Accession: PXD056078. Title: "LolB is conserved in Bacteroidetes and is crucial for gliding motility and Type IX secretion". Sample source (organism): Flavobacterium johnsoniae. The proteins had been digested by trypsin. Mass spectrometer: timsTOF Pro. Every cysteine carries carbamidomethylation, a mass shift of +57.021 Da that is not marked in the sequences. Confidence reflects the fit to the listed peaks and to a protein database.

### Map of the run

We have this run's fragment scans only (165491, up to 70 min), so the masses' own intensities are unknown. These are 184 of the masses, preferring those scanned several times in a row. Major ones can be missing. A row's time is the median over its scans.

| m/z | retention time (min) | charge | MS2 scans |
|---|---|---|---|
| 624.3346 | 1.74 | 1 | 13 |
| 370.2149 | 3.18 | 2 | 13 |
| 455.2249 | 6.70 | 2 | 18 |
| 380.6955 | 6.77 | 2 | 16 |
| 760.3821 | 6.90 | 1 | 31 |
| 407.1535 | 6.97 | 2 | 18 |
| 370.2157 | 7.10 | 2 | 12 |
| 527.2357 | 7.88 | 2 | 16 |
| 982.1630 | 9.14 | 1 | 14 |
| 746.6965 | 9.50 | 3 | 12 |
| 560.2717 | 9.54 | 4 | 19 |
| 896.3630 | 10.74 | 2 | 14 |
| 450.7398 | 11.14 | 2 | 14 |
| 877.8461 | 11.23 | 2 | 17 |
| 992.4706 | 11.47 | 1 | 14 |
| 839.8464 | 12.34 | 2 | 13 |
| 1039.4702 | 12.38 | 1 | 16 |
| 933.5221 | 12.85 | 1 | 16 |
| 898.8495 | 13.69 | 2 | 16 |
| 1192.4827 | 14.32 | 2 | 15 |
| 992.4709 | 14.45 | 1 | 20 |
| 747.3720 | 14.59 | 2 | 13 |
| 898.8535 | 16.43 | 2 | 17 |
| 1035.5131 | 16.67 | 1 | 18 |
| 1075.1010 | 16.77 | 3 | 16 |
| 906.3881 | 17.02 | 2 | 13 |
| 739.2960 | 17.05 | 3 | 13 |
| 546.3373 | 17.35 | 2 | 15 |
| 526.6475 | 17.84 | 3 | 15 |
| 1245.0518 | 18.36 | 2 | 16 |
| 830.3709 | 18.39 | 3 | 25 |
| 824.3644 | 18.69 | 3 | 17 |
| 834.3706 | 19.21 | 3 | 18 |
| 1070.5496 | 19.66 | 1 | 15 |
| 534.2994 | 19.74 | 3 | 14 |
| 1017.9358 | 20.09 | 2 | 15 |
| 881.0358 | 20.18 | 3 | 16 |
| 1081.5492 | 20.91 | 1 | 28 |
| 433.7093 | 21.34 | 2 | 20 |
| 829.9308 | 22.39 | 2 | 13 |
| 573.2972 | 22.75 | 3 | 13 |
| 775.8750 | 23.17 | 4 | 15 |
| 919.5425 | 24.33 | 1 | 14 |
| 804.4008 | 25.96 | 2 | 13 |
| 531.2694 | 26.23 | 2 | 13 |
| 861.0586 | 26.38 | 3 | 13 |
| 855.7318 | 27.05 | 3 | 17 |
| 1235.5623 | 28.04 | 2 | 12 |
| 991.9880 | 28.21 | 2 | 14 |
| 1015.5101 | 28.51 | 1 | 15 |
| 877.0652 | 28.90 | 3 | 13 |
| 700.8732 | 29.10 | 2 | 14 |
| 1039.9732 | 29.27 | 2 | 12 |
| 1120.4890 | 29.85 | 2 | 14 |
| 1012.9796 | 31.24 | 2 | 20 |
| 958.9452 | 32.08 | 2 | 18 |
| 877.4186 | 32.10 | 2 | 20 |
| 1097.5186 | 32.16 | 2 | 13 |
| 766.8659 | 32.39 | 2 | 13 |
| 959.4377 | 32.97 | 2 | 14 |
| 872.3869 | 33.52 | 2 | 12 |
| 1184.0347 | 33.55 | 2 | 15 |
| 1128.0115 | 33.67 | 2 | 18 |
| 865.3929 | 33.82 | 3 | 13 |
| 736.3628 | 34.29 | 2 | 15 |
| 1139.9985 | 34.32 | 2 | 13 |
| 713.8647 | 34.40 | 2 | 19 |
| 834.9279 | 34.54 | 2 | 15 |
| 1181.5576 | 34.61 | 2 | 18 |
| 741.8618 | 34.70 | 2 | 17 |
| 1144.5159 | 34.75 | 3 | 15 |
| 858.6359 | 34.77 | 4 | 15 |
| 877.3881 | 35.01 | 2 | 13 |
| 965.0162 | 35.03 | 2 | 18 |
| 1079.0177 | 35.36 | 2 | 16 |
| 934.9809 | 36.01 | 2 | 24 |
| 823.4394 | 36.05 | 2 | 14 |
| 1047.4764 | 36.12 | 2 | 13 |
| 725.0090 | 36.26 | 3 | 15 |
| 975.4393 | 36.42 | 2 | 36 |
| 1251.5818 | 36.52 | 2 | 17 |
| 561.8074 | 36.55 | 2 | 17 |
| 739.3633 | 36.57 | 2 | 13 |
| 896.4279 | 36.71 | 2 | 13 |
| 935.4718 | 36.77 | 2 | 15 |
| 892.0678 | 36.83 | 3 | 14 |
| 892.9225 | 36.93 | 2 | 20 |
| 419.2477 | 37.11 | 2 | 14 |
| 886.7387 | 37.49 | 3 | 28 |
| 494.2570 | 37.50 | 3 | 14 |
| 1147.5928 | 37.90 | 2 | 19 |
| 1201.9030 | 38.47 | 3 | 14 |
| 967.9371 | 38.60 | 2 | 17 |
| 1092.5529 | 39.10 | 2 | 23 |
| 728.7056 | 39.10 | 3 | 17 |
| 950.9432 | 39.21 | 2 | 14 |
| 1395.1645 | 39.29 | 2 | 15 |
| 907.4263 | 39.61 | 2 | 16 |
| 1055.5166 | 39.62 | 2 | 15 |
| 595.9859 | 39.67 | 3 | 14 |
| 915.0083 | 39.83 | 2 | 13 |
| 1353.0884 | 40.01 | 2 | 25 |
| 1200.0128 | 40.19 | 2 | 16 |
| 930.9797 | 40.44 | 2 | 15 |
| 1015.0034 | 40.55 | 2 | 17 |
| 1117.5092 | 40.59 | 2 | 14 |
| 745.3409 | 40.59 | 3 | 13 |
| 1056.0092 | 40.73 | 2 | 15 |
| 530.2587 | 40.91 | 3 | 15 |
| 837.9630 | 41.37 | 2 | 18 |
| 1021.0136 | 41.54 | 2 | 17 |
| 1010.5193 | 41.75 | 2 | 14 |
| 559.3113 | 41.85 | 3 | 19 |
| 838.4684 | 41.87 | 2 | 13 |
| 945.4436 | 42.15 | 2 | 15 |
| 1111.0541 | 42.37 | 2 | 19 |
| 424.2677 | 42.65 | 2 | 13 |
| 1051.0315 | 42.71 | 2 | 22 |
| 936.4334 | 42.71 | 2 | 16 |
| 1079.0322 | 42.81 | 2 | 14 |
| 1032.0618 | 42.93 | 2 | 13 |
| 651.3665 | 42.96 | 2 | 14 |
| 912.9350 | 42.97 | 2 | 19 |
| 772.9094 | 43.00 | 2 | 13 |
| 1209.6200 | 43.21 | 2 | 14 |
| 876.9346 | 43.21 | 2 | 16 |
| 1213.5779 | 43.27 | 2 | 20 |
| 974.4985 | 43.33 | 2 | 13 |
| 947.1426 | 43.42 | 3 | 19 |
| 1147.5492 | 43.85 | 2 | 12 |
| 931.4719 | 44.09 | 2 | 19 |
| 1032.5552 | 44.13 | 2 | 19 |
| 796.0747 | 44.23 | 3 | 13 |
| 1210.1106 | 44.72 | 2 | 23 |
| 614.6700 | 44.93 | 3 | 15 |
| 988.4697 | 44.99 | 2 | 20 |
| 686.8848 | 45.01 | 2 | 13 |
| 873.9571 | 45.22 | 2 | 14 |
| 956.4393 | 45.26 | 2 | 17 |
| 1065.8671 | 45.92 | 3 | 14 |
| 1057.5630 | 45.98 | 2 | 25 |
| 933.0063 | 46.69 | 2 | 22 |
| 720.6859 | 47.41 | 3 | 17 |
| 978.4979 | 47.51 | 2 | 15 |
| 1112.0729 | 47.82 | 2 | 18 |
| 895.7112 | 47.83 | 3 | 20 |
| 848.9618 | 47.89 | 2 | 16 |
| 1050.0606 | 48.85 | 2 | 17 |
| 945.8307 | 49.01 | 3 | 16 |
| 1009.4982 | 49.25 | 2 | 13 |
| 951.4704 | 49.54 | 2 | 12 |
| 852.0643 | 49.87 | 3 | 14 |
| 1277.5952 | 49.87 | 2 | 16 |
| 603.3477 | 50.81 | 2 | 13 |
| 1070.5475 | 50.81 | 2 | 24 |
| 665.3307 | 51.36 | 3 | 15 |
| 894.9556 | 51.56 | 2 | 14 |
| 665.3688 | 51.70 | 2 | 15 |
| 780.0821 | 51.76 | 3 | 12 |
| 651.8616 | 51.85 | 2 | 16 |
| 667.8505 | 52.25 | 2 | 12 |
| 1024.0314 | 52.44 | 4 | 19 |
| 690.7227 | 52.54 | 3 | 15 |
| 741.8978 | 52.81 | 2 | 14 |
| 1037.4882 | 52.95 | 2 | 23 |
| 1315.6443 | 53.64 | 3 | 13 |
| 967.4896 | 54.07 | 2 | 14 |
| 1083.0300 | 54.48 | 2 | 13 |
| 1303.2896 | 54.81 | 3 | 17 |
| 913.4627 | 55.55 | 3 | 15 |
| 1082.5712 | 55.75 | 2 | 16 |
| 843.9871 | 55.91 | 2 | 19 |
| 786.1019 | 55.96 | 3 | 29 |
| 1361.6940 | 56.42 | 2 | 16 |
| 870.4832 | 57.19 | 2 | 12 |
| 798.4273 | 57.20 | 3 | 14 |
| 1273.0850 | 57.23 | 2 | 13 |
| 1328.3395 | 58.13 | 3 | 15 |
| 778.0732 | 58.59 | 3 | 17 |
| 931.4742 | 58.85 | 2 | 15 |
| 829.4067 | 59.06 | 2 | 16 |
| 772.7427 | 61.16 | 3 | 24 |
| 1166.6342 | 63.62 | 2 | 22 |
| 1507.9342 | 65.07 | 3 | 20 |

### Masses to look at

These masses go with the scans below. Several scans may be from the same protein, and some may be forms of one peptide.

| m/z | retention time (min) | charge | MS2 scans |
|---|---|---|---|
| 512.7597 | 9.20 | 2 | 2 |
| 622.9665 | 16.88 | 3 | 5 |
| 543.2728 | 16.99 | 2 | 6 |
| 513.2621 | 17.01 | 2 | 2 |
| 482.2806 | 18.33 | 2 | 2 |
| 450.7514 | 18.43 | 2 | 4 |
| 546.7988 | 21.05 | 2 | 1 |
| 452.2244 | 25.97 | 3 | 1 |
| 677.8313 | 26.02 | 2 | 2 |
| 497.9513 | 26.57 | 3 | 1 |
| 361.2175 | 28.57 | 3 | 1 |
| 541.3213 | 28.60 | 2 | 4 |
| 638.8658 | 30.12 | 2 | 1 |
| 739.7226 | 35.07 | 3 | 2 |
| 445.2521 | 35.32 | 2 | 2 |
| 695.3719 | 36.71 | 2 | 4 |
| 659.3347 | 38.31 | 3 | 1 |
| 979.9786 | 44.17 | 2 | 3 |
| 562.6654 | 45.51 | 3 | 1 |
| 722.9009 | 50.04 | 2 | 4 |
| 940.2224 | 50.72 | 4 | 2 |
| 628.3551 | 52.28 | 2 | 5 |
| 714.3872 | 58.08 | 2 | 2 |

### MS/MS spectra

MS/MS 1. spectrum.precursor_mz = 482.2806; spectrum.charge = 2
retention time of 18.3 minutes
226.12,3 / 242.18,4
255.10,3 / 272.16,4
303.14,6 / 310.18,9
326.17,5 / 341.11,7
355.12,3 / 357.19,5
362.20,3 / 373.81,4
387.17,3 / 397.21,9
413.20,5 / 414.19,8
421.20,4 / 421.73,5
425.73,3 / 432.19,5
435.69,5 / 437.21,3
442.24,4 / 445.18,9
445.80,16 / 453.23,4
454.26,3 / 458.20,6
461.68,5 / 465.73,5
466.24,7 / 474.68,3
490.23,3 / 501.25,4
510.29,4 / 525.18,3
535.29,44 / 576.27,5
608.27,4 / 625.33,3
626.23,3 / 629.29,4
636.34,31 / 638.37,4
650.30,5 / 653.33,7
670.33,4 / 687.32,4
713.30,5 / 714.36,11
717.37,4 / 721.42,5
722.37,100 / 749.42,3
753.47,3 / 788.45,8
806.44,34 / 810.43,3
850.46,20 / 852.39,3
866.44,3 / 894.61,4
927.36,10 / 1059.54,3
Proposed sequence: IKPDISYK - very strong, 99%
Source protein: Glucosamine-6-phosphate deaminase (nagB, A0A1M5IBR7)
What each peak is: 310.18 -> y_2 +YK, 397.21 -> y_3 +S, 510.29 -> y_4 +I, 625.33 -> y_5 +D, 722.37 -> y_6 +P, 850.46 -> y_7 +K, 425.73 -> y_7++, 242.18 -> b_2 +IK, 454.26 -> b_4 +PD, 326.17 -> PDI internal, 413.20 -> PDIS internal, 576.27 -> PDISY internal

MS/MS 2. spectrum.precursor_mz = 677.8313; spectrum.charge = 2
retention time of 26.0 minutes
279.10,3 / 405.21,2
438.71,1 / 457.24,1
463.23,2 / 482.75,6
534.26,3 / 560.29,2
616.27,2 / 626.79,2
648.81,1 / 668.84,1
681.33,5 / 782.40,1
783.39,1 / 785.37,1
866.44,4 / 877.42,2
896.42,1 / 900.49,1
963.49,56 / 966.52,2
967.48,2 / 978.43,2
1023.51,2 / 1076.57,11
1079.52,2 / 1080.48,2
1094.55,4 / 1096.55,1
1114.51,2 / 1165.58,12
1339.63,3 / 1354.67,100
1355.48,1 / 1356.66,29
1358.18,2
Proposed sequence: YDIPGKFEETR - very strong, 99%
Source protein: a variant or close relative of Glucosamine-6-phosphate deaminase (nagB, A0A1M5IBR7)
What each peak is: 405.21 -> y_3 +ETR, 534.26 -> y_4 +E, 681.33 -> y_5 +F, 866.44 -> y_7 +GK, 963.49 -> y_8 +P, 1076.57 -> y_9 +I, 279.10 -> b_2 +YD, 1079.52 -> b_9, 668.84 -> prec-H2O++, 1354.67 -> prec

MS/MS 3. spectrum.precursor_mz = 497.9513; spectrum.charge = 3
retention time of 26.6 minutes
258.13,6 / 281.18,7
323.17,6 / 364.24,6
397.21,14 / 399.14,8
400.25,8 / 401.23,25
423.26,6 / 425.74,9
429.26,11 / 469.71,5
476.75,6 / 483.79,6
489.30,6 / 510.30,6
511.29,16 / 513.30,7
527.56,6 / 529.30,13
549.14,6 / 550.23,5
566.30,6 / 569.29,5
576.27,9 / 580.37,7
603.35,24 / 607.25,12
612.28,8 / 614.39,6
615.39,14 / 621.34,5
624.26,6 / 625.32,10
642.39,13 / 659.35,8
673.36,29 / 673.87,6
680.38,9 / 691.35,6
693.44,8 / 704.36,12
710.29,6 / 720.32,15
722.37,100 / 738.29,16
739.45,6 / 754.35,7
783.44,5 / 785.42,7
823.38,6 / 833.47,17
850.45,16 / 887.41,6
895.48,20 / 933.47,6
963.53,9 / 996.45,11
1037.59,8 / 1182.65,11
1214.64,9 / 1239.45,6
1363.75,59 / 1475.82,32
Relative to scan 1, this peptide measures about 528.29 Da heavier. Shared peaks include that scan's y_3, y_4, y_5, y_6, y_7 and y_7++.
Proposed sequence: KSALEIKPDISYK - very strong, 99%
Source protein: Glucosamine-6-phosphate deaminase (nagB, A0A1M5IBR7)
What each peak is: 397.21 -> y_3 +SYK, 510.30 -> y_4 +I, 625.32 -> y_5 +D, 722.37 -> y_6 +P, 850.45 -> y_7 +K, 425.74 -> y_7++, 963.53 -> y_8 +I, 603.35 -> y_10++ +LE, 1363.75 -> y_12 +SA, 400.25 -> b_4, 529.30 -> b_5 +E, 642.39 -> b_6 +I, 1182.65 -> b_11, 673.36 -> b_12++ +Y, 704.36 -> y_6-H2O, 673.87 -> y_12-NH3++, 511.29 -> b_5-H2O, 614.39 -> a_6, 576.27 -> PDISY internal

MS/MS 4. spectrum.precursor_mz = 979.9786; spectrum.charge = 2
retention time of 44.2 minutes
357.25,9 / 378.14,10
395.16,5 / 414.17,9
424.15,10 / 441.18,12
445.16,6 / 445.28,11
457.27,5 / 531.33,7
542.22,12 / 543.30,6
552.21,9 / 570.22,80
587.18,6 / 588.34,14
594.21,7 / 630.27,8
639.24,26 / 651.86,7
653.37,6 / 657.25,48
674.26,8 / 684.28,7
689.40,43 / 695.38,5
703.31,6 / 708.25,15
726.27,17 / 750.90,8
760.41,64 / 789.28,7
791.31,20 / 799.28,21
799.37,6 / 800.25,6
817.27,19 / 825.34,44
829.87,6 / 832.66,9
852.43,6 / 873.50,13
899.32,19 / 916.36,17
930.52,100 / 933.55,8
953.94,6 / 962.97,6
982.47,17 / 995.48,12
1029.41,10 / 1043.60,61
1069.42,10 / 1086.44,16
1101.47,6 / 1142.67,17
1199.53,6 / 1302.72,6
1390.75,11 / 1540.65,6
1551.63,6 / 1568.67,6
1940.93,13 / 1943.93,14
Proposed sequence: [Gln->pyro-Glu]-QTNNESCVLGLATGSSPIK - very strong, 99%
Source protein: a variant or close relative of Glucosamine-6-phosphate deaminase (nagB, A0A1M5IBR7)
What each peak is: 357.25 -> y_3 +PIK, 588.34 -> y_6 +GSS, 689.40 -> y_7 +T, 760.41 -> y_8 +A, 873.50 -> y_9 +L, 930.52 -> y_10 +G, 1043.60 -> y_11 +L, 1142.67 -> y_12 +V, 1302.72 -> y_13 +C, 651.86 -> y_13++, 695.38 -> y_14++ +S, 441.18 -> b_4, 570.22 -> b_5 +E, 657.25 -> b_6 +S, 817.27 -> b_7 +C, 916.36 -> b_8 +V, 1029.41 -> b_9 +L, 1086.44 -> b_10 +G, 1199.53 -> b_11 +L, 750.90 -> y_15-H2O++, 424.15 -> b_4-NH3, 552.21 -> b_5-H2O, 639.24 -> b_6-H2O, 799.28 -> b_7-H2O, 800.25 -> b_7-NH3, 899.32 -> b_8-NH3, 1069.42 -> b_10-NH3, 542.22 -> a_5, 789.28 -> a_7

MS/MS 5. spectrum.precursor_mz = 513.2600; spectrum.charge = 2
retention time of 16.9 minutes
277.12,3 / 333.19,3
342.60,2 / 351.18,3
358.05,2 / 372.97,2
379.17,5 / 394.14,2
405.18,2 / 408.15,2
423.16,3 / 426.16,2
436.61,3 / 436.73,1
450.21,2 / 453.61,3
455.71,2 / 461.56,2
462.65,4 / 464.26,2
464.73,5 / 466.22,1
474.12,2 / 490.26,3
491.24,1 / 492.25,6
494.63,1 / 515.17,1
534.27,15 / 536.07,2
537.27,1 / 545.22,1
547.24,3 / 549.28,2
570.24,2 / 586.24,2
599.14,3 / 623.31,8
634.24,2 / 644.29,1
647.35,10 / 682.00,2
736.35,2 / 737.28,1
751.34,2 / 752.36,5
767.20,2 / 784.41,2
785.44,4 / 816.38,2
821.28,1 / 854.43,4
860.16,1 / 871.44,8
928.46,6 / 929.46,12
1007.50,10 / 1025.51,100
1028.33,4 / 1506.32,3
Proposed sequence: PGSHINSGTR - very strong, 99%
Source protein: Glucosamine-6-phosphate deaminase (nagB, A0A1M5IBR7)
What each peak is: 333.19 -> y_3 +GTR, 534.27 -> y_5 +NS, 647.35 -> y_6 +I, 784.41 -> y_7 +H, 871.44 -> y_8 +S, 928.46 -> y_9 +G, 464.73 -> y_9++, 379.17 -> b_4, 492.25 -> b_5 +I, 854.43 -> y_8-NH3, 351.18 -> a_4, 464.26 -> a_5, 1025.51 -> prec

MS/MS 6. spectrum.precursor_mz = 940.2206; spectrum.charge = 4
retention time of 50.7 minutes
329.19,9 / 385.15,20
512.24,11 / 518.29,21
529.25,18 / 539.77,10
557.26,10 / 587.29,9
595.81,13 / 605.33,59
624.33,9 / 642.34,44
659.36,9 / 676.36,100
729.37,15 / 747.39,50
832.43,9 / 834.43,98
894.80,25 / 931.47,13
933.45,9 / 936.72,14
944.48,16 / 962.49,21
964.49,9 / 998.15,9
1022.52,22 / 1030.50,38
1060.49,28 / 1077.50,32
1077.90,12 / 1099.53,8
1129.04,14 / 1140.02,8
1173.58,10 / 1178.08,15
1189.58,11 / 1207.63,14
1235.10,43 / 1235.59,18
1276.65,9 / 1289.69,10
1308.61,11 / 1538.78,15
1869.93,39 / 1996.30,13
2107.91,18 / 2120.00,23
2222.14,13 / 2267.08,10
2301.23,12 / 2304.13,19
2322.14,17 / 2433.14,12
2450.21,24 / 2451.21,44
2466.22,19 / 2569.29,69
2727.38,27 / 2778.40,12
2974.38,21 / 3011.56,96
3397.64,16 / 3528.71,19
Proposed sequence: TIQGEISSDVPATFLQNHPNATFVLDQSAASELTR - strong, 90%
Source protein: a variant or close relative of Glucosamine-6-phosphate deaminase (nagB, A0A1M5IBR7)
What each peak is: 518.29 -> y_4, 605.33 -> y_5 +S, 676.36 -> y_6 +A, 747.39 -> y_7 +A, 834.43 -> y_8 +S, 962.49 -> y_9 +Q, 1077.50 -> y_10 +D, 595.81 -> y_11++ +L, 1289.69 -> y_12 +V, 529.25 -> b_5, 642.34 -> b_6 +I, 729.37 -> b_7 +S, 1030.50 -> b_10 +SDV, 2322.14 -> b_22, 1235.10 -> b_23++ +F, 944.48 -> y_9-H2O, 1060.49 -> y_10-NH3, 1173.58 -> y_11-NH3, 587.29 -> y_11-NH3++, 3397.64 -> y_32-H2O, 512.24 -> b_5-NH3, 624.33 -> b_6-H2O, 2304.13 -> b_22-H2O, 2451.21 -> b_23-H2O, 2778.40 -> b_26-H2O

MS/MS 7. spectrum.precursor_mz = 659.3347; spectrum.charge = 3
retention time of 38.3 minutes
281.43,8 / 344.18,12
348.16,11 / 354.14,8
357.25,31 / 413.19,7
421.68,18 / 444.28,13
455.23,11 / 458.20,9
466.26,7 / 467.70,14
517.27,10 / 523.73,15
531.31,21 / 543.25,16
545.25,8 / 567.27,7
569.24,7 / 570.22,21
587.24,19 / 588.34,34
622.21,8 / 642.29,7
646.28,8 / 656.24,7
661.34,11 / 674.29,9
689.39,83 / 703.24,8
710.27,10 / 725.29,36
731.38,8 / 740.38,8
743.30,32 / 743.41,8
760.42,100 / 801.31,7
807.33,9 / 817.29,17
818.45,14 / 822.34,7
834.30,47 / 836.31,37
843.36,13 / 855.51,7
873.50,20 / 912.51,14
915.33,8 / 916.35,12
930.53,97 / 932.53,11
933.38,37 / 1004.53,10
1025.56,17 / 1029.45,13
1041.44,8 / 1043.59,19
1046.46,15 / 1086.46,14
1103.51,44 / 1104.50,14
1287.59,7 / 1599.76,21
Compared with scan 4, the neutral mass is about 17.04 Da heavier. Shared peaks include that scan's y_3, y_6, y_7, y_8, y_9, y_10 and y_11. Moved by the same mass: that scan's b_7 to 834.30, b_8 to 933.38, b_9 to 1046.46.
Proposed sequence: QTNNESCVLGLATGSSPIK - very strong, 99%
Source protein: a variant or close relative of Glucosamine-6-phosphate deaminase (nagB, A0A1M5IBR7)
What each peak is: 357.25 -> y_3 +PIK, 444.28 -> y_4 +S, 531.31 -> y_5 +S, 588.34 -> y_6 +G, 689.39 -> y_7 +T, 760.42 -> y_8 +A, 873.50 -> y_9 +L, 930.53 -> y_10 +G, 1043.59 -> y_11 +L, 458.20 -> b_4, 587.24 -> b_5 +E, 834.30 -> b_7 +SC, 933.38 -> b_8 +V, 1046.46 -> b_9 +L, 1287.59 -> b_12 +GLA, 855.51 -> y_9-H2O, 912.51 -> y_10-H2O, 569.24 -> b_5-H2O, 570.22 -> b_5-NH3, 817.29 -> b_7-NH3, 916.35 -> b_8-NH3, 1086.46 -> b_10-NH3

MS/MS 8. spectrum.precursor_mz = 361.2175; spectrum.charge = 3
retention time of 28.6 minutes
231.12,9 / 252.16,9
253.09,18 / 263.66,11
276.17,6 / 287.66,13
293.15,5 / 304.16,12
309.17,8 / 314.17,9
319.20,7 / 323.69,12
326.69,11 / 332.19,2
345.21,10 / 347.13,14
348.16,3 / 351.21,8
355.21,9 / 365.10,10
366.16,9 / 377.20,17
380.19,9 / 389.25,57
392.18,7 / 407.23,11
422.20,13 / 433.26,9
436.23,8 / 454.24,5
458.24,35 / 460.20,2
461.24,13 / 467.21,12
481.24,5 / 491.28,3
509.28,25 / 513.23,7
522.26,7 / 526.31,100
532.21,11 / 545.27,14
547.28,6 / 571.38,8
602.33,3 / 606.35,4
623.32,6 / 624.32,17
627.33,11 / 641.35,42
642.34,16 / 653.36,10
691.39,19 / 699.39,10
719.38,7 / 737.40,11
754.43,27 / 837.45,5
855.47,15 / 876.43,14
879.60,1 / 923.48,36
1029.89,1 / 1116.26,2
Proposed sequence: IITLDHITR - very strong, 99%
Source protein: Glucosamine-6-phosphate deaminase (nagB, A0A1M5IBR7)
What each peak is: 276.17 -> y_2 +TR, 389.25 -> y_3 +I, 526.31 -> y_4 +H, 263.66 -> y_4++, 641.35 -> y_5 +D, 754.43 -> y_6 +L, 855.47 -> y_7 +T, 509.28 -> y_4-NH3, 623.32 -> y_5-H2O, 624.32 -> y_5-NH3, 737.40 -> y_6-NH3, 837.45 -> y_7-H2O, 355.21 -> prec-H2O+++

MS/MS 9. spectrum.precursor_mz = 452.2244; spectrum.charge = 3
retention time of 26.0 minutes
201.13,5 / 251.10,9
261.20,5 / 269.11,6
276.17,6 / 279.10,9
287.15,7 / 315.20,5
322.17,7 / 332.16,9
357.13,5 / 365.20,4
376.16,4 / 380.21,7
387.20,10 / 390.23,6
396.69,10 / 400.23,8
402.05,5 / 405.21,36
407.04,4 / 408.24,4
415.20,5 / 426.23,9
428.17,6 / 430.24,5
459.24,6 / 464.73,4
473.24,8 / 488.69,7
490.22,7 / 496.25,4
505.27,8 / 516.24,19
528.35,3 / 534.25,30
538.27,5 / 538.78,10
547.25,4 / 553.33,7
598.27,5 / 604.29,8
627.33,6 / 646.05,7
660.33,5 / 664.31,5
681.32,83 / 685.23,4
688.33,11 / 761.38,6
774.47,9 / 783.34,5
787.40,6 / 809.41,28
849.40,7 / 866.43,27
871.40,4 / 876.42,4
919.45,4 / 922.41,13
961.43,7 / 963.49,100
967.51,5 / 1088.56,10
Same neutral mass as scan 2, in a different charge state and at about the same time. Shared peaks include that scan's b_2, y_3, y_4, y_5, y_7 and y_8.
Proposed sequence: YDIPGKFEETR - very strong, 99%
Source protein: a variant or close relative of Glucosamine-6-phosphate deaminase (nagB, A0A1M5IBR7)
What each peak is: 276.17 -> y_2 +TR, 405.21 -> y_3 +E, 534.25 -> y_4 +E, 681.32 -> y_5 +F, 809.41 -> y_6 +K, 866.43 -> y_7 +G, 963.49 -> y_8 +P, 538.78 -> y_9++ +I, 279.10 -> b_2 +YD, 387.20 -> y_3-H2O, 516.24 -> y_4-H2O, 664.31 -> y_5-NH3, 332.16 -> y_5-H2O++, 396.69 -> y_6-NH3++, 849.40 -> y_7-NH3, 473.24 -> y_8-H2O++, 251.10 -> a_2, 430.24 -> PGKF internal, 688.33 -> PGKFEE internal

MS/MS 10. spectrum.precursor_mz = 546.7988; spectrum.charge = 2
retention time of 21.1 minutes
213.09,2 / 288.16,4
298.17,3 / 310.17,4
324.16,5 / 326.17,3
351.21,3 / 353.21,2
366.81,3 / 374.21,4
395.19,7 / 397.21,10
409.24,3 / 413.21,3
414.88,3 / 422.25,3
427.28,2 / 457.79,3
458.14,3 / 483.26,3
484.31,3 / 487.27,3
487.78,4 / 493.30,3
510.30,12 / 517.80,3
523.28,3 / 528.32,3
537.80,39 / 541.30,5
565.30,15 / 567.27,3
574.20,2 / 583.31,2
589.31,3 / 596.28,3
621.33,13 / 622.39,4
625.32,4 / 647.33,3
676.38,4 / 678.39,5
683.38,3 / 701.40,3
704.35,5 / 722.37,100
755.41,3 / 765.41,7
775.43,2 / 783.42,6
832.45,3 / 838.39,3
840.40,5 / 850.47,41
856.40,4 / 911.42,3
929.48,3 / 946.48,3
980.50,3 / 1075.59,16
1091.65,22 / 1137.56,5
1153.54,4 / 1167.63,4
Relative to scan 1, this peptide measures about 129.04 Da heavier. Recurring here: scan 1's y_2, y_3, y_4, y_5, y_6 and y_7. Shifted by that mass: scan 1's b_4 to 583.31 (b_5 here).
Proposed sequence: EIKPDISYK - very strong, 99%
Source protein: Glucosamine-6-phosphate deaminase (nagB, A0A1M5IBR7)
What each peak is: 310.17 -> y_2 +YK, 397.21 -> y_3 +S, 510.30 -> y_4 +I, 625.32 -> y_5 +D, 722.37 -> y_6 +P, 850.47 -> y_7 +K, 583.31 -> b_5, 783.42 -> b_7 +IS, 946.48 -> b_8 +Y, 704.35 -> y_6-H2O, 832.45 -> y_7-H2O, 353.21 -> b_3-H2O, 565.30 -> b_5-H2O, 678.39 -> b_6-H2O, 765.41 -> b_7-H2O, 929.48 -> b_8-NH3, 537.80 -> prec-H2O++, 213.09 -> PD internal

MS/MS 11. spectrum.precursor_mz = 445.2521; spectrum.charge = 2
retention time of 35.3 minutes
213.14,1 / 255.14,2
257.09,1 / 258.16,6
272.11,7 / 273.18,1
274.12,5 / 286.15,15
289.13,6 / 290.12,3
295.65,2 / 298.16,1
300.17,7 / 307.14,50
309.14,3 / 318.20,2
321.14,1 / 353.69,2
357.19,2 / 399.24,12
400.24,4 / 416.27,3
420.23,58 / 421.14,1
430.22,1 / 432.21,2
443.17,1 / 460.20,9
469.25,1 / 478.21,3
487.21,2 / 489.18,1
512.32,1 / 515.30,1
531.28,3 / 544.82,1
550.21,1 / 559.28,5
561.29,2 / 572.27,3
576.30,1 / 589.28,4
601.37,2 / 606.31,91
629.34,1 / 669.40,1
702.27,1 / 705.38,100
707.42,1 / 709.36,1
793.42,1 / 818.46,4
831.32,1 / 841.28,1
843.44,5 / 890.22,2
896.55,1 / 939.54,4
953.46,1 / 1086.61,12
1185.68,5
Proposed sequence: AIVWLCK - very strong, 99%
Source protein: a variant or close relative of Glucosamine-6-phosphate deaminase (nagB, A0A1M5IBR7)
What each peak is: 307.14 -> y_2 +CK, 420.23 -> y_3 +L, 606.31 -> y_4 +W, 705.38 -> y_5 +V, 818.46 -> y_6 +I, 289.13 -> y_2-H2O, 290.12 -> y_2-NH3, 589.28 -> y_4-NH3, 258.16 -> VW-CO internal, 274.12 -> LC internal, 286.15 -> VW internal, 300.17 -> WL internal, 399.24 -> IVW internal, 460.20 -> WLC internal, 512.32 -> IVWL internal

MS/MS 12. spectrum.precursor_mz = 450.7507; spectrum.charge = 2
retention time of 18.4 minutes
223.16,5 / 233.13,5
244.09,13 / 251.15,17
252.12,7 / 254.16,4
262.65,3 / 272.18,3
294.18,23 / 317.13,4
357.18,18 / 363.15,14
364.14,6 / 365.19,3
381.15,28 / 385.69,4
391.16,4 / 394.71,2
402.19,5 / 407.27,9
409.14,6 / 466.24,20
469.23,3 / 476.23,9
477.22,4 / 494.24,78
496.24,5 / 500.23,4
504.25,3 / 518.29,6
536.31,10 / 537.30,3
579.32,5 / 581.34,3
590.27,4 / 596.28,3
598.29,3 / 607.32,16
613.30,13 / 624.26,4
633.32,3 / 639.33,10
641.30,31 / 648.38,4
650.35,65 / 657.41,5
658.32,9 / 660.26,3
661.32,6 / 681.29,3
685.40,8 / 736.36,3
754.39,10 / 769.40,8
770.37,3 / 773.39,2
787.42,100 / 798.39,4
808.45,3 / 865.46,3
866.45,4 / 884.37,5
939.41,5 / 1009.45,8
Proposed sequence: IHNEIFK - very strong, 99%
Source protein: Glucosamine-6-phosphate deaminase (nagB, A0A1M5IBR7)
What each peak is: 294.18 -> y_2 +FK, 407.27 -> y_3 +I, 536.31 -> y_4 +E, 650.35 -> y_5 +N, 787.42 -> y_6 +H, 251.15 -> b_2 +IH, 365.19 -> b_3 +N, 494.24 -> b_4 +E, 607.32 -> b_5 +I, 754.39 -> b_6 +F, 518.29 -> y_4-H2O, 769.40 -> y_6-H2O, 385.69 -> y_6-NH3++, 476.23 -> b_4-H2O, 223.16 -> a_2, 466.24 -> a_4, 244.09 -> NE internal, 381.15 -> HNE internal, 504.25 -> NEIF internal

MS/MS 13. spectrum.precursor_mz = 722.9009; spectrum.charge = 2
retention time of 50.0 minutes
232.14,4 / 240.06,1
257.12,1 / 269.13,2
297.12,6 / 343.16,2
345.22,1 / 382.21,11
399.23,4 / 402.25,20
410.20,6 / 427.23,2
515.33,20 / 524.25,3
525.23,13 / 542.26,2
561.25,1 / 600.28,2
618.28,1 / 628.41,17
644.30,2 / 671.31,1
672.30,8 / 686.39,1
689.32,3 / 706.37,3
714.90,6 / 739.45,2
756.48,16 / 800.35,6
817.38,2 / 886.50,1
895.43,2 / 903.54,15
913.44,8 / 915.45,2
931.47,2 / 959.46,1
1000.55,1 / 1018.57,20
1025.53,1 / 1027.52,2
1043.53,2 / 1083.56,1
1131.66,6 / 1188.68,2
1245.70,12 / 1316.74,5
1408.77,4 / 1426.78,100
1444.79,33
Proposed sequence: QAGGLDFQLLGIGR - very strong, 99%
Source protein: Glucosamine-6-phosphate deaminase (nagB, A0A1M5IBR7)
What each peak is: 232.14 -> y_2 +GR, 345.22 -> y_3 +I, 402.25 -> y_4 +G, 515.33 -> y_5 +L, 628.41 -> y_6 +L, 756.48 -> y_7 +Q, 903.54 -> y_8 +F, 1018.57 -> y_9 +D, 1131.66 -> y_10 +L, 1188.68 -> y_11 +G, 1245.70 -> y_12 +G, 1316.74 -> y_13 +A, 257.12 -> b_3 +QAG, 427.23 -> b_5 +GL, 542.26 -> b_6 +D, 689.32 -> b_7 +F, 817.38 -> b_8 +Q, 739.45 -> y_7-NH3, 1000.55 -> y_9-H2O, 297.12 -> b_4-NH3, 410.20 -> b_5-NH3, 524.25 -> b_6-H2O, 525.23 -> b_6-NH3, 671.31 -> b_7-H2O, 672.30 -> b_7-NH3, 800.35 -> b_8-NH3, 913.44 -> b_9-NH3, 1025.53 -> b_10-H2O, 1083.56 -> b_11-NH3, 399.23 -> a_5, 1444.79 -> prec, 343.16 -> GGLD internal

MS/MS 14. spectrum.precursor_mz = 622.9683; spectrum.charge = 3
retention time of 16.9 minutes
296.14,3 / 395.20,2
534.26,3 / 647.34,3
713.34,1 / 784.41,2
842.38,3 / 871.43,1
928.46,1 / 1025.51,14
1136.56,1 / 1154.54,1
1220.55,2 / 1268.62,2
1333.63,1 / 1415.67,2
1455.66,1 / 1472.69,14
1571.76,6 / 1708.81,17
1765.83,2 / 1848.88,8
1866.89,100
Against scan 5, this peptide measures about 841.38 Da heavier. The peaks in common include scan 5's y_5, y_6, y_7, y_8 and y_9. Moved by the same mass: that scan's b_4 to 1220.55 (b_12 here), b_5 to 1333.63 (b_13 here).
Proposed sequence: TGHVGFNEPGSHINSGTR - very strong, 99%
Source protein: Glucosamine-6-phosphate deaminase (nagB, A0A1M5IBR7)
What each peak is: 534.26 -> y_5, 647.34 -> y_6 +I, 784.41 -> y_7 +H, 871.43 -> y_8 +S, 928.46 -> y_9 +G, 1025.51 -> y_10 +P, 1415.67 -> y_13 +FNE, 1472.69 -> y_14 +G, 1571.76 -> y_15 +V, 1708.81 -> y_16 +H, 1765.83 -> y_17 +G, 296.14 -> b_3 +TGH, 395.20 -> b_4 +V, 713.34 -> b_7 +GFN, 842.38 -> b_8 +E, 1220.55 -> b_12, 1333.63 -> b_13 +I, 1136.56 -> y_11-H2O, 1455.66 -> y_14-NH3, 1866.89 -> prec

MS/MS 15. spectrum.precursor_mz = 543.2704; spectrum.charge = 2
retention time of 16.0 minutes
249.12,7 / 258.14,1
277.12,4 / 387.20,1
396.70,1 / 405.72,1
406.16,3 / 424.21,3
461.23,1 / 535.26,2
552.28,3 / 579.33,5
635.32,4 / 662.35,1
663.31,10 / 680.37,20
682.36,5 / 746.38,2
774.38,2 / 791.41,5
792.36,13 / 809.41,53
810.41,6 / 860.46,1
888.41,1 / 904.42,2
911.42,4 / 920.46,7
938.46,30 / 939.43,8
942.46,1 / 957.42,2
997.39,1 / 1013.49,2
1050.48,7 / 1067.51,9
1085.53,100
Proposed sequence: FEETRFEK - very strong, 99%
Source protein: Glucosamine-6-phosphate deaminase (nagB, A0A1M5IBR7)
What each peak is: 579.33 -> y_4, 680.37 -> y_5 +T, 809.41 -> y_6 +E, 938.46 -> y_7 +E, 277.12 -> b_2 +FE, 406.16 -> b_3 +E, 663.31 -> b_5 +TR, 939.43 -> b_7 +FE, 258.14 -> y_2-H2O, 662.35 -> y_5-H2O, 791.41 -> y_6-H2O, 396.70 -> y_6-NH3++, 920.46 -> y_7-H2O, 461.23 -> y_7-NH3++, 792.36 -> b_6-H2O, 249.12 -> a_2, 635.32 -> a_5, 911.42 -> a_7, 1085.53 -> prec, 387.20 -> ETR internal

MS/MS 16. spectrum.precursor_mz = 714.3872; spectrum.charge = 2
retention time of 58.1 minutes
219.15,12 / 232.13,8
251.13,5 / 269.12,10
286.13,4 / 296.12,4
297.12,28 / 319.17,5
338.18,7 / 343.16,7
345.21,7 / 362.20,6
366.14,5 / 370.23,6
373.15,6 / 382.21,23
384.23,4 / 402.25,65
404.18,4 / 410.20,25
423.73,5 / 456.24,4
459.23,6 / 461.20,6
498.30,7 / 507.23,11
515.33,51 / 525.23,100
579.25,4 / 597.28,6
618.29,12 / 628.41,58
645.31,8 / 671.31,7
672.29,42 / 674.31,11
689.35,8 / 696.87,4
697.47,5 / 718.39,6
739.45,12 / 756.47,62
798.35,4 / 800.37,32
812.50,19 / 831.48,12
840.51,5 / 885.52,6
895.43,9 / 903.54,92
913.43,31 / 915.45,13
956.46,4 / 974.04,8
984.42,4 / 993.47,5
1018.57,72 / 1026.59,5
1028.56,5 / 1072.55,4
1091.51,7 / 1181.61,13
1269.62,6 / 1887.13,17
Against scan 13, the neutral mass is about 17.03 Da lighter. The peaks in common include that scan's y_4, y_5, y_6, y_7, y_8 and y_9. Shifted by that mass: that scan's b_5 to 410.20, b_6 to 525.23, b_7 to 672.29, b_8 to 800.37.
Proposed sequence: [Gln->pyro-Glu]-QAGGLDFQLLGIGR - very strong, 99%
Source protein: Glucosamine-6-phosphate deaminase (nagB, A0A1M5IBR7)
What each peak is: 402.25 -> y_4, 515.33 -> y_5 +L, 628.41 -> y_6 +L, 756.47 -> y_7 +Q, 903.54 -> y_8 +F, 1018.57 -> y_9 +D, 297.12 -> b_4, 410.20 -> b_5 +L, 525.23 -> b_6 +D, 672.29 -> b_7 +F, 800.37 -> b_8 +Q, 913.43 -> b_9 +L, 384.23 -> y_4-H2O, 498.30 -> y_5-NH3, 739.45 -> y_7-NH3, 370.23 -> y_7-NH3++, 895.43 -> b_9-H2O, 382.21 -> a_5, 343.16 -> GGLD internal

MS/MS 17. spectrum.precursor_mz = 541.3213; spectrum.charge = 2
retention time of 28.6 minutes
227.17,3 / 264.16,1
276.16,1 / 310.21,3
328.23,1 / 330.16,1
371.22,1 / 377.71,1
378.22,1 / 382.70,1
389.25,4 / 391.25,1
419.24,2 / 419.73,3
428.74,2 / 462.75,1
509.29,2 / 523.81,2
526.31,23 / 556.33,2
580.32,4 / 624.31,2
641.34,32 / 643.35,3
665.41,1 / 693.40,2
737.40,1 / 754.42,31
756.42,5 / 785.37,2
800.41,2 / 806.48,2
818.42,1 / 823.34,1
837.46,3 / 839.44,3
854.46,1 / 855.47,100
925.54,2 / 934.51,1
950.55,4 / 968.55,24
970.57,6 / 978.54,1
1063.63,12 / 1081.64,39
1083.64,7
The same neutral mass as scan 8, in a different charge state and at about the same time. The peaks in common include scan 8's y_3, y_4, y_5, y_6 and y_7.
Proposed sequence: IITLDHITR - very strong, 99%
Source protein: Glucosamine-6-phosphate deaminase (nagB, A0A1M5IBR7)
What each peak is: 276.16 -> y_2 +TR, 389.25 -> y_3 +I, 526.31 -> y_4 +H, 641.34 -> y_5 +D, 754.42 -> y_6 +L, 377.71 -> y_6++, 855.47 -> y_7 +T, 968.55 -> y_8 +I, 328.23 -> b_3 +IIT, 556.33 -> b_5 +LD, 693.40 -> b_6 +H, 806.48 -> b_7 +I, 509.29 -> y_4-NH3, 624.31 -> y_5-NH3, 737.40 -> y_6-NH3, 837.46 -> y_7-H2O, 419.24 -> y_7-H2O++, 950.55 -> y_8-H2O, 310.21 -> b_3-H2O, 1081.64 -> prec

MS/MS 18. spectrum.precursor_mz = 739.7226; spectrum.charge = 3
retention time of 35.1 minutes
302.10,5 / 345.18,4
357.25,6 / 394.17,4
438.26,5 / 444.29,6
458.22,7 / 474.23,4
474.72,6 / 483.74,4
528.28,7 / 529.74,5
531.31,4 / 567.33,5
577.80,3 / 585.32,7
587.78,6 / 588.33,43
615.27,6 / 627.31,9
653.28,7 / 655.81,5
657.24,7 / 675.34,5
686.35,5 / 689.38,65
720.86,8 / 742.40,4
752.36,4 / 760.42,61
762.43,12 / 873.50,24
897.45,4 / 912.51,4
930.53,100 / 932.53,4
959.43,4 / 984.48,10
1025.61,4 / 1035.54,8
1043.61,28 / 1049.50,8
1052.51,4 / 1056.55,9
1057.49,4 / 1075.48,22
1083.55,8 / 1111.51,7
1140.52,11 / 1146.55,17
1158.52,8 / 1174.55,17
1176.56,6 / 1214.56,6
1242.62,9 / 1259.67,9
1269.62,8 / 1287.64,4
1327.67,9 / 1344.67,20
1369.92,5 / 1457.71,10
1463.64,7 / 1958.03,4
Relative to scan 7, this peptide measures about 241.16 Da heavier. The peaks in common include scan 7's y_4, y_5, y_6, y_7, y_8, y_9, y_10 and y_11. Moved by the same mass: that scan's b_7 to 1075.48 (b_9 here), b_8 to 1174.55 (b_10 here), b_9 to 1287.64 (b_11 here).
Proposed sequence: LKQTNNESCVLGLATGSSPIK - very strong, 99%
Source protein: a variant or close relative of Glucosamine-6-phosphate deaminase (nagB, A0A1M5IBR7)
What each peak is: 357.25 -> y_3 +PIK, 444.29 -> y_4 +S, 531.31 -> y_5 +S, 588.33 -> y_6 +G, 689.38 -> y_7 +T, 760.42 -> y_8 +A, 873.50 -> y_9 +L, 930.53 -> y_10 +G, 1043.61 -> y_11 +L, 458.22 -> b_8++, 1075.48 -> b_9 +C, 1174.55 -> b_10 +V, 587.78 -> b_10++, 1287.64 -> b_11 +L, 1344.67 -> b_12 +G, 742.40 -> y_8-H2O, 912.51 -> y_10-H2O, 1025.61 -> y_11-H2O, 567.33 -> b_5-H2O, 897.45 -> b_8-H2O, 1057.49 -> b_9-H2O, 529.74 -> b_9-NH3++, 1269.62 -> b_11-H2O, 720.86 -> b_13-NH3++, 1146.55 -> a_10

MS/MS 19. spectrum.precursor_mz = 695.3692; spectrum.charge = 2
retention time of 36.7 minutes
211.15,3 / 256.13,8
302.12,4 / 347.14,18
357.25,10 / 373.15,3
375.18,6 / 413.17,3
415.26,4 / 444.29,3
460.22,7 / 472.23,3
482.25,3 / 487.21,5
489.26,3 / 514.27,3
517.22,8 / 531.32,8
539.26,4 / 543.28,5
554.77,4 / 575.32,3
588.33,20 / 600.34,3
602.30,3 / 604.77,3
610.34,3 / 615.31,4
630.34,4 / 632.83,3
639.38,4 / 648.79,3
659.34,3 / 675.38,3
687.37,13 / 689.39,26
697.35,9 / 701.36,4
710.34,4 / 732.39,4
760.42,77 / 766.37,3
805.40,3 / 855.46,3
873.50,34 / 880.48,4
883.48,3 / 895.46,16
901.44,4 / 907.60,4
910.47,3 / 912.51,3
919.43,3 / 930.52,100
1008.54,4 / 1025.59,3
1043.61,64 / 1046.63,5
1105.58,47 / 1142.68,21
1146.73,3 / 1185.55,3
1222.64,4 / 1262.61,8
Against scan 7, the neutral mass is about 586.26 Da lighter. The peaks in common include that scan's y_4, y_5, y_6, y_7, y_8, y_9, y_10 and y_11.
Proposed sequence: SCVLGLATGSSPIK - very strong, 99%
Source protein: Glucosamine-6-phosphate deaminase (nagB, A0A1M5IBR7)
What each peak is: 357.25 -> y_3 +PIK, 444.29 -> y_4 +S, 531.32 -> y_5 +S, 588.33 -> y_6 +G, 689.39 -> y_7 +T, 760.42 -> y_8 +A, 873.50 -> y_9 +L, 930.52 -> y_10 +G, 1043.61 -> y_11 +L, 1142.68 -> y_12 +V, 347.14 -> b_3 +SCV, 460.22 -> b_4 +L, 630.34 -> b_6 +GL, 701.36 -> b_7 +A, 912.51 -> y_10-H2O, 1025.59 -> y_11-H2O

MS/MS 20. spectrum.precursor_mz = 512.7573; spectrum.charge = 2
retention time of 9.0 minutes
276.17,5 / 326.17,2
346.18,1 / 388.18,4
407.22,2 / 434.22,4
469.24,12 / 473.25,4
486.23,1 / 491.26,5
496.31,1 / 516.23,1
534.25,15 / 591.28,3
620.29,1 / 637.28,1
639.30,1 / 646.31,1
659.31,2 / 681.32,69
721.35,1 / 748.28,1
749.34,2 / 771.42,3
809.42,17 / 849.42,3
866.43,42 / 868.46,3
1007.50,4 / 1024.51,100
Proposed sequence: SAGKFEETR - very strong, 99%
Source protein: Glucosamine-6-phosphate deaminase (nagB, A0A1M5IBR7)
What each peak is: 276.17 -> y_2 +TR, 534.25 -> y_4 +EE, 681.32 -> y_5 +F, 809.42 -> y_6 +K, 866.43 -> y_7 +G, 469.24 -> y_8++ +A, 491.26 -> b_5, 749.34 -> b_7 +EE, 388.18 -> y_3-NH3, 516.23 -> y_4-H2O, 849.42 -> y_7-NH3, 473.25 -> b_5-H2O, 721.35 -> a_7, 1024.51 -> prec

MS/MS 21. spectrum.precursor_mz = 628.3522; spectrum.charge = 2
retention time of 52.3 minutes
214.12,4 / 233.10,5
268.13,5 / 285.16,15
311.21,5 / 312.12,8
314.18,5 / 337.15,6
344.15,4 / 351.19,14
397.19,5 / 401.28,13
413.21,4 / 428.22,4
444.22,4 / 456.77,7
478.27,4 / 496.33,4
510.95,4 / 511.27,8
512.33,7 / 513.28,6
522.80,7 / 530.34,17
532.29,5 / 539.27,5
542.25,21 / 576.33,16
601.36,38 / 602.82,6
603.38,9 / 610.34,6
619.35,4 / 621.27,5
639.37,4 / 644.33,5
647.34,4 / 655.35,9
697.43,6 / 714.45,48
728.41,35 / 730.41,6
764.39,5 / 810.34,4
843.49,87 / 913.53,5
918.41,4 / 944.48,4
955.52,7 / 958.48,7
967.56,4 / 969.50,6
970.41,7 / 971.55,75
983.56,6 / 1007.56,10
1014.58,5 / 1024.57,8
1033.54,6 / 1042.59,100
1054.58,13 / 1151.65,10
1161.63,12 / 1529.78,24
Proposed sequence: NVAQEIAELIR - very strong, 99%
Source protein: a variant or close relative of Glucosamine-6-phosphate deaminase (nagB, A0A1M5IBR7)
What each peak is: 401.28 -> y_3 +LIR, 530.34 -> y_4 +E, 601.36 -> y_5 +A, 714.45 -> y_6 +I, 843.49 -> y_7 +E, 971.55 -> y_8 +Q, 1042.59 -> y_9 +A, 214.12 -> b_2 +NV, 285.16 -> b_3 +A, 413.21 -> b_4 +Q, 542.25 -> b_5 +E, 655.35 -> b_6 +I, 697.43 -> y_6-NH3, 1024.57 -> y_9-H2O, 513.28 -> y_9-NH3++, 268.13 -> b_3-NH3, 619.35 -> prec-H2O++
Likely also present: RLDFPVLAAPAVTFGDITEVPKR (4+), giving 532.29 -> b_4, 728.41 -> b_6, 983.56 -> b_9, 1151.65 -> b_11, 1161.63 -> y_10

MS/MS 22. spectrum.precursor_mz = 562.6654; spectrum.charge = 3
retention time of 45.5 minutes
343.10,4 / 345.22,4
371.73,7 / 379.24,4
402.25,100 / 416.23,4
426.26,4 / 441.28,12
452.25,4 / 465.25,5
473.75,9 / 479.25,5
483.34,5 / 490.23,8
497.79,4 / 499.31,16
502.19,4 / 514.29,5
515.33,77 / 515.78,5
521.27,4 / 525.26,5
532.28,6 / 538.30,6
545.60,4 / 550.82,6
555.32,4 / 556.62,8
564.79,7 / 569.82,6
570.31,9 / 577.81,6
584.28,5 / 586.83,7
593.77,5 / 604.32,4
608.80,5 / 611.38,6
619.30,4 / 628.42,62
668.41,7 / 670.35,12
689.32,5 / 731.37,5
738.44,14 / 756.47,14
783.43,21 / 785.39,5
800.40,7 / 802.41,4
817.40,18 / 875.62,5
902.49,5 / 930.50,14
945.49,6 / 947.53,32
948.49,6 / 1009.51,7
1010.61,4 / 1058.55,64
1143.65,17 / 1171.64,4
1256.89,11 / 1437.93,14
Relative to scan 13, this peptide measures about 241.19 Da heavier. Shared peaks include that scan's y_4, y_5, y_6 and y_7. Moved by the same mass: scan 13's b_5 to 668.41 (b_7 here), b_6 to 783.43 (b_8 here), b_7 to 930.50 (b_9 here), b_8 to 1058.55 (b_10 here).
Proposed sequence: IKQAGGLDFQLLGIGR - very strong, 99%
Source protein: Glucosamine-6-phosphate deaminase (nagB, A0A1M5IBR7)
What each peak is: 402.25 -> y_4, 515.33 -> y_5 +L, 628.42 -> y_6 +L, 756.47 -> y_7 +Q, 441.28 -> b_4, 555.32 -> b_6 +GG, 668.41 -> b_7 +L, 783.43 -> b_8 +D, 930.50 -> b_9 +F, 1058.55 -> b_10 +Q, 1171.64 -> b_11 +L, 611.38 -> y_6-NH3, 538.30 -> b_6-NH3, 521.27 -> b_10-NH3++, 577.81 -> b_11-NH3++, 1143.65 -> a_11

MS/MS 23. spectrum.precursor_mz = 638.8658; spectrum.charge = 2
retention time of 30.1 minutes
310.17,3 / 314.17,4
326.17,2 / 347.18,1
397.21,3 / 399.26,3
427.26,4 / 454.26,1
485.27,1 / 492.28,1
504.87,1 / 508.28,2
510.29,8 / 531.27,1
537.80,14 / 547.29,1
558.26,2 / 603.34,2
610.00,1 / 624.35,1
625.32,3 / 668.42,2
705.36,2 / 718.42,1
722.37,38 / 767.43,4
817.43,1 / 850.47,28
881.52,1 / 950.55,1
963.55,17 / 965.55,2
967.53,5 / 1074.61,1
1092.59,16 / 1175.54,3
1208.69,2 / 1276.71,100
Compared with scan 10, this peptide measures about 184.13 Da heavier. Shared peaks include scan 10's y_2, y_3, y_4, y_5, y_6 and y_7. Moved by the same mass: scan 10's b_5 to 767.43 (b_7 here).
Proposed sequence: ALEIKPDISYK - very strong, 99%
Source protein: Glucosamine-6-phosphate deaminase (nagB, A0A1M5IBR7)
What each peak is: 310.17 -> y_2 +YK, 397.21 -> y_3 +S, 510.29 -> y_4 +I, 625.32 -> y_5 +D, 722.37 -> y_6 +P, 850.47 -> y_7 +K, 963.55 -> y_8 +I, 1092.59 -> y_9 +E, 603.34 -> y_10++ +L, 314.17 -> b_3 +ALE, 427.26 -> b_4 +I, 767.43 -> b_7 +KPD, 967.53 -> b_9 +IS, 492.28 -> y_4-H2O, 537.80 -> y_9-H2O++, 399.26 -> a_4, 1276.71 -> prec, 326.17 -> PDI internal

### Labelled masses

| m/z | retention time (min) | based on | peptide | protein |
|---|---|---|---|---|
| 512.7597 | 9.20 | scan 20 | SAGKFEETR | nagB |
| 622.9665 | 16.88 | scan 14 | TGHVGFNEPGSHINSGTR | nagB |
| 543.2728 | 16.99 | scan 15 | FEETRFEK | nagB |
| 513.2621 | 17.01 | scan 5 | PGSHINSGTR | nagB |
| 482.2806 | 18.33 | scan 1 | IKPDISYK | nagB |
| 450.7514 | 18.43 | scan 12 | IHNEIFK | nagB |
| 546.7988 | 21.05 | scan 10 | EIKPDISYK | nagB |
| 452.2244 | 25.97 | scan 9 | YDIPGKFEETR | a variant or close relative of nagB |
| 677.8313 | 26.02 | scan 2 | YDIPGKFEETR | a variant or close relative of nagB |
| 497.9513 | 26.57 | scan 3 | KSALEIKPDISYK | nagB |
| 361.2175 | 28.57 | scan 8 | IITLDHITR | nagB |
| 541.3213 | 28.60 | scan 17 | IITLDHITR | nagB |
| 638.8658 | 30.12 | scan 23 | ALEIKPDISYK | nagB |
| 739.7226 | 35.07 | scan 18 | LKQTNNESCVLGLATGSSPIK | a variant or close relative of nagB |
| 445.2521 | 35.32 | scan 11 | AIVWLCK | a variant or close relative of nagB |
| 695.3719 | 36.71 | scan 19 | SCVLGLATGSSPIK | nagB |
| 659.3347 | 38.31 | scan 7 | QTNNESCVLGLATGSSPIK | a variant or close relative of nagB |
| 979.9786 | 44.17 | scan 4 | [Gln->pyro-Glu]-QTNNESCVLGLATGSSPIK | a variant or close relative of nagB |
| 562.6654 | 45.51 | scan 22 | IKQAGGLDFQLLGIGR | nagB |
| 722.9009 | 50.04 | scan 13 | QAGGLDFQLLGIGR | nagB |
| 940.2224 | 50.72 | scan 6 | TIQGEISSDVPATFLQNHPNATFVLDQSAASELTR | a variant or close relative of nagB |
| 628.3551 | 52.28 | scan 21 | NVAQEIAELIR | a variant or close relative of nagB |
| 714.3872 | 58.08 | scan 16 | [Gln->pyro-Glu]-QAGGLDFQLLGIGR | nagB |

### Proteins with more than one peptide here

- Scans 1, 2, 3, 4, 5, 6, 7, 8, 9, 10, 11, 12, 13, 14, 15, 16, 17, 18, 19, 20, 21, 22 and 23: 19 peptides of Glucosamine-6-phosphate deaminase (nagB, A0A1M5IBR7) or of its close relatives.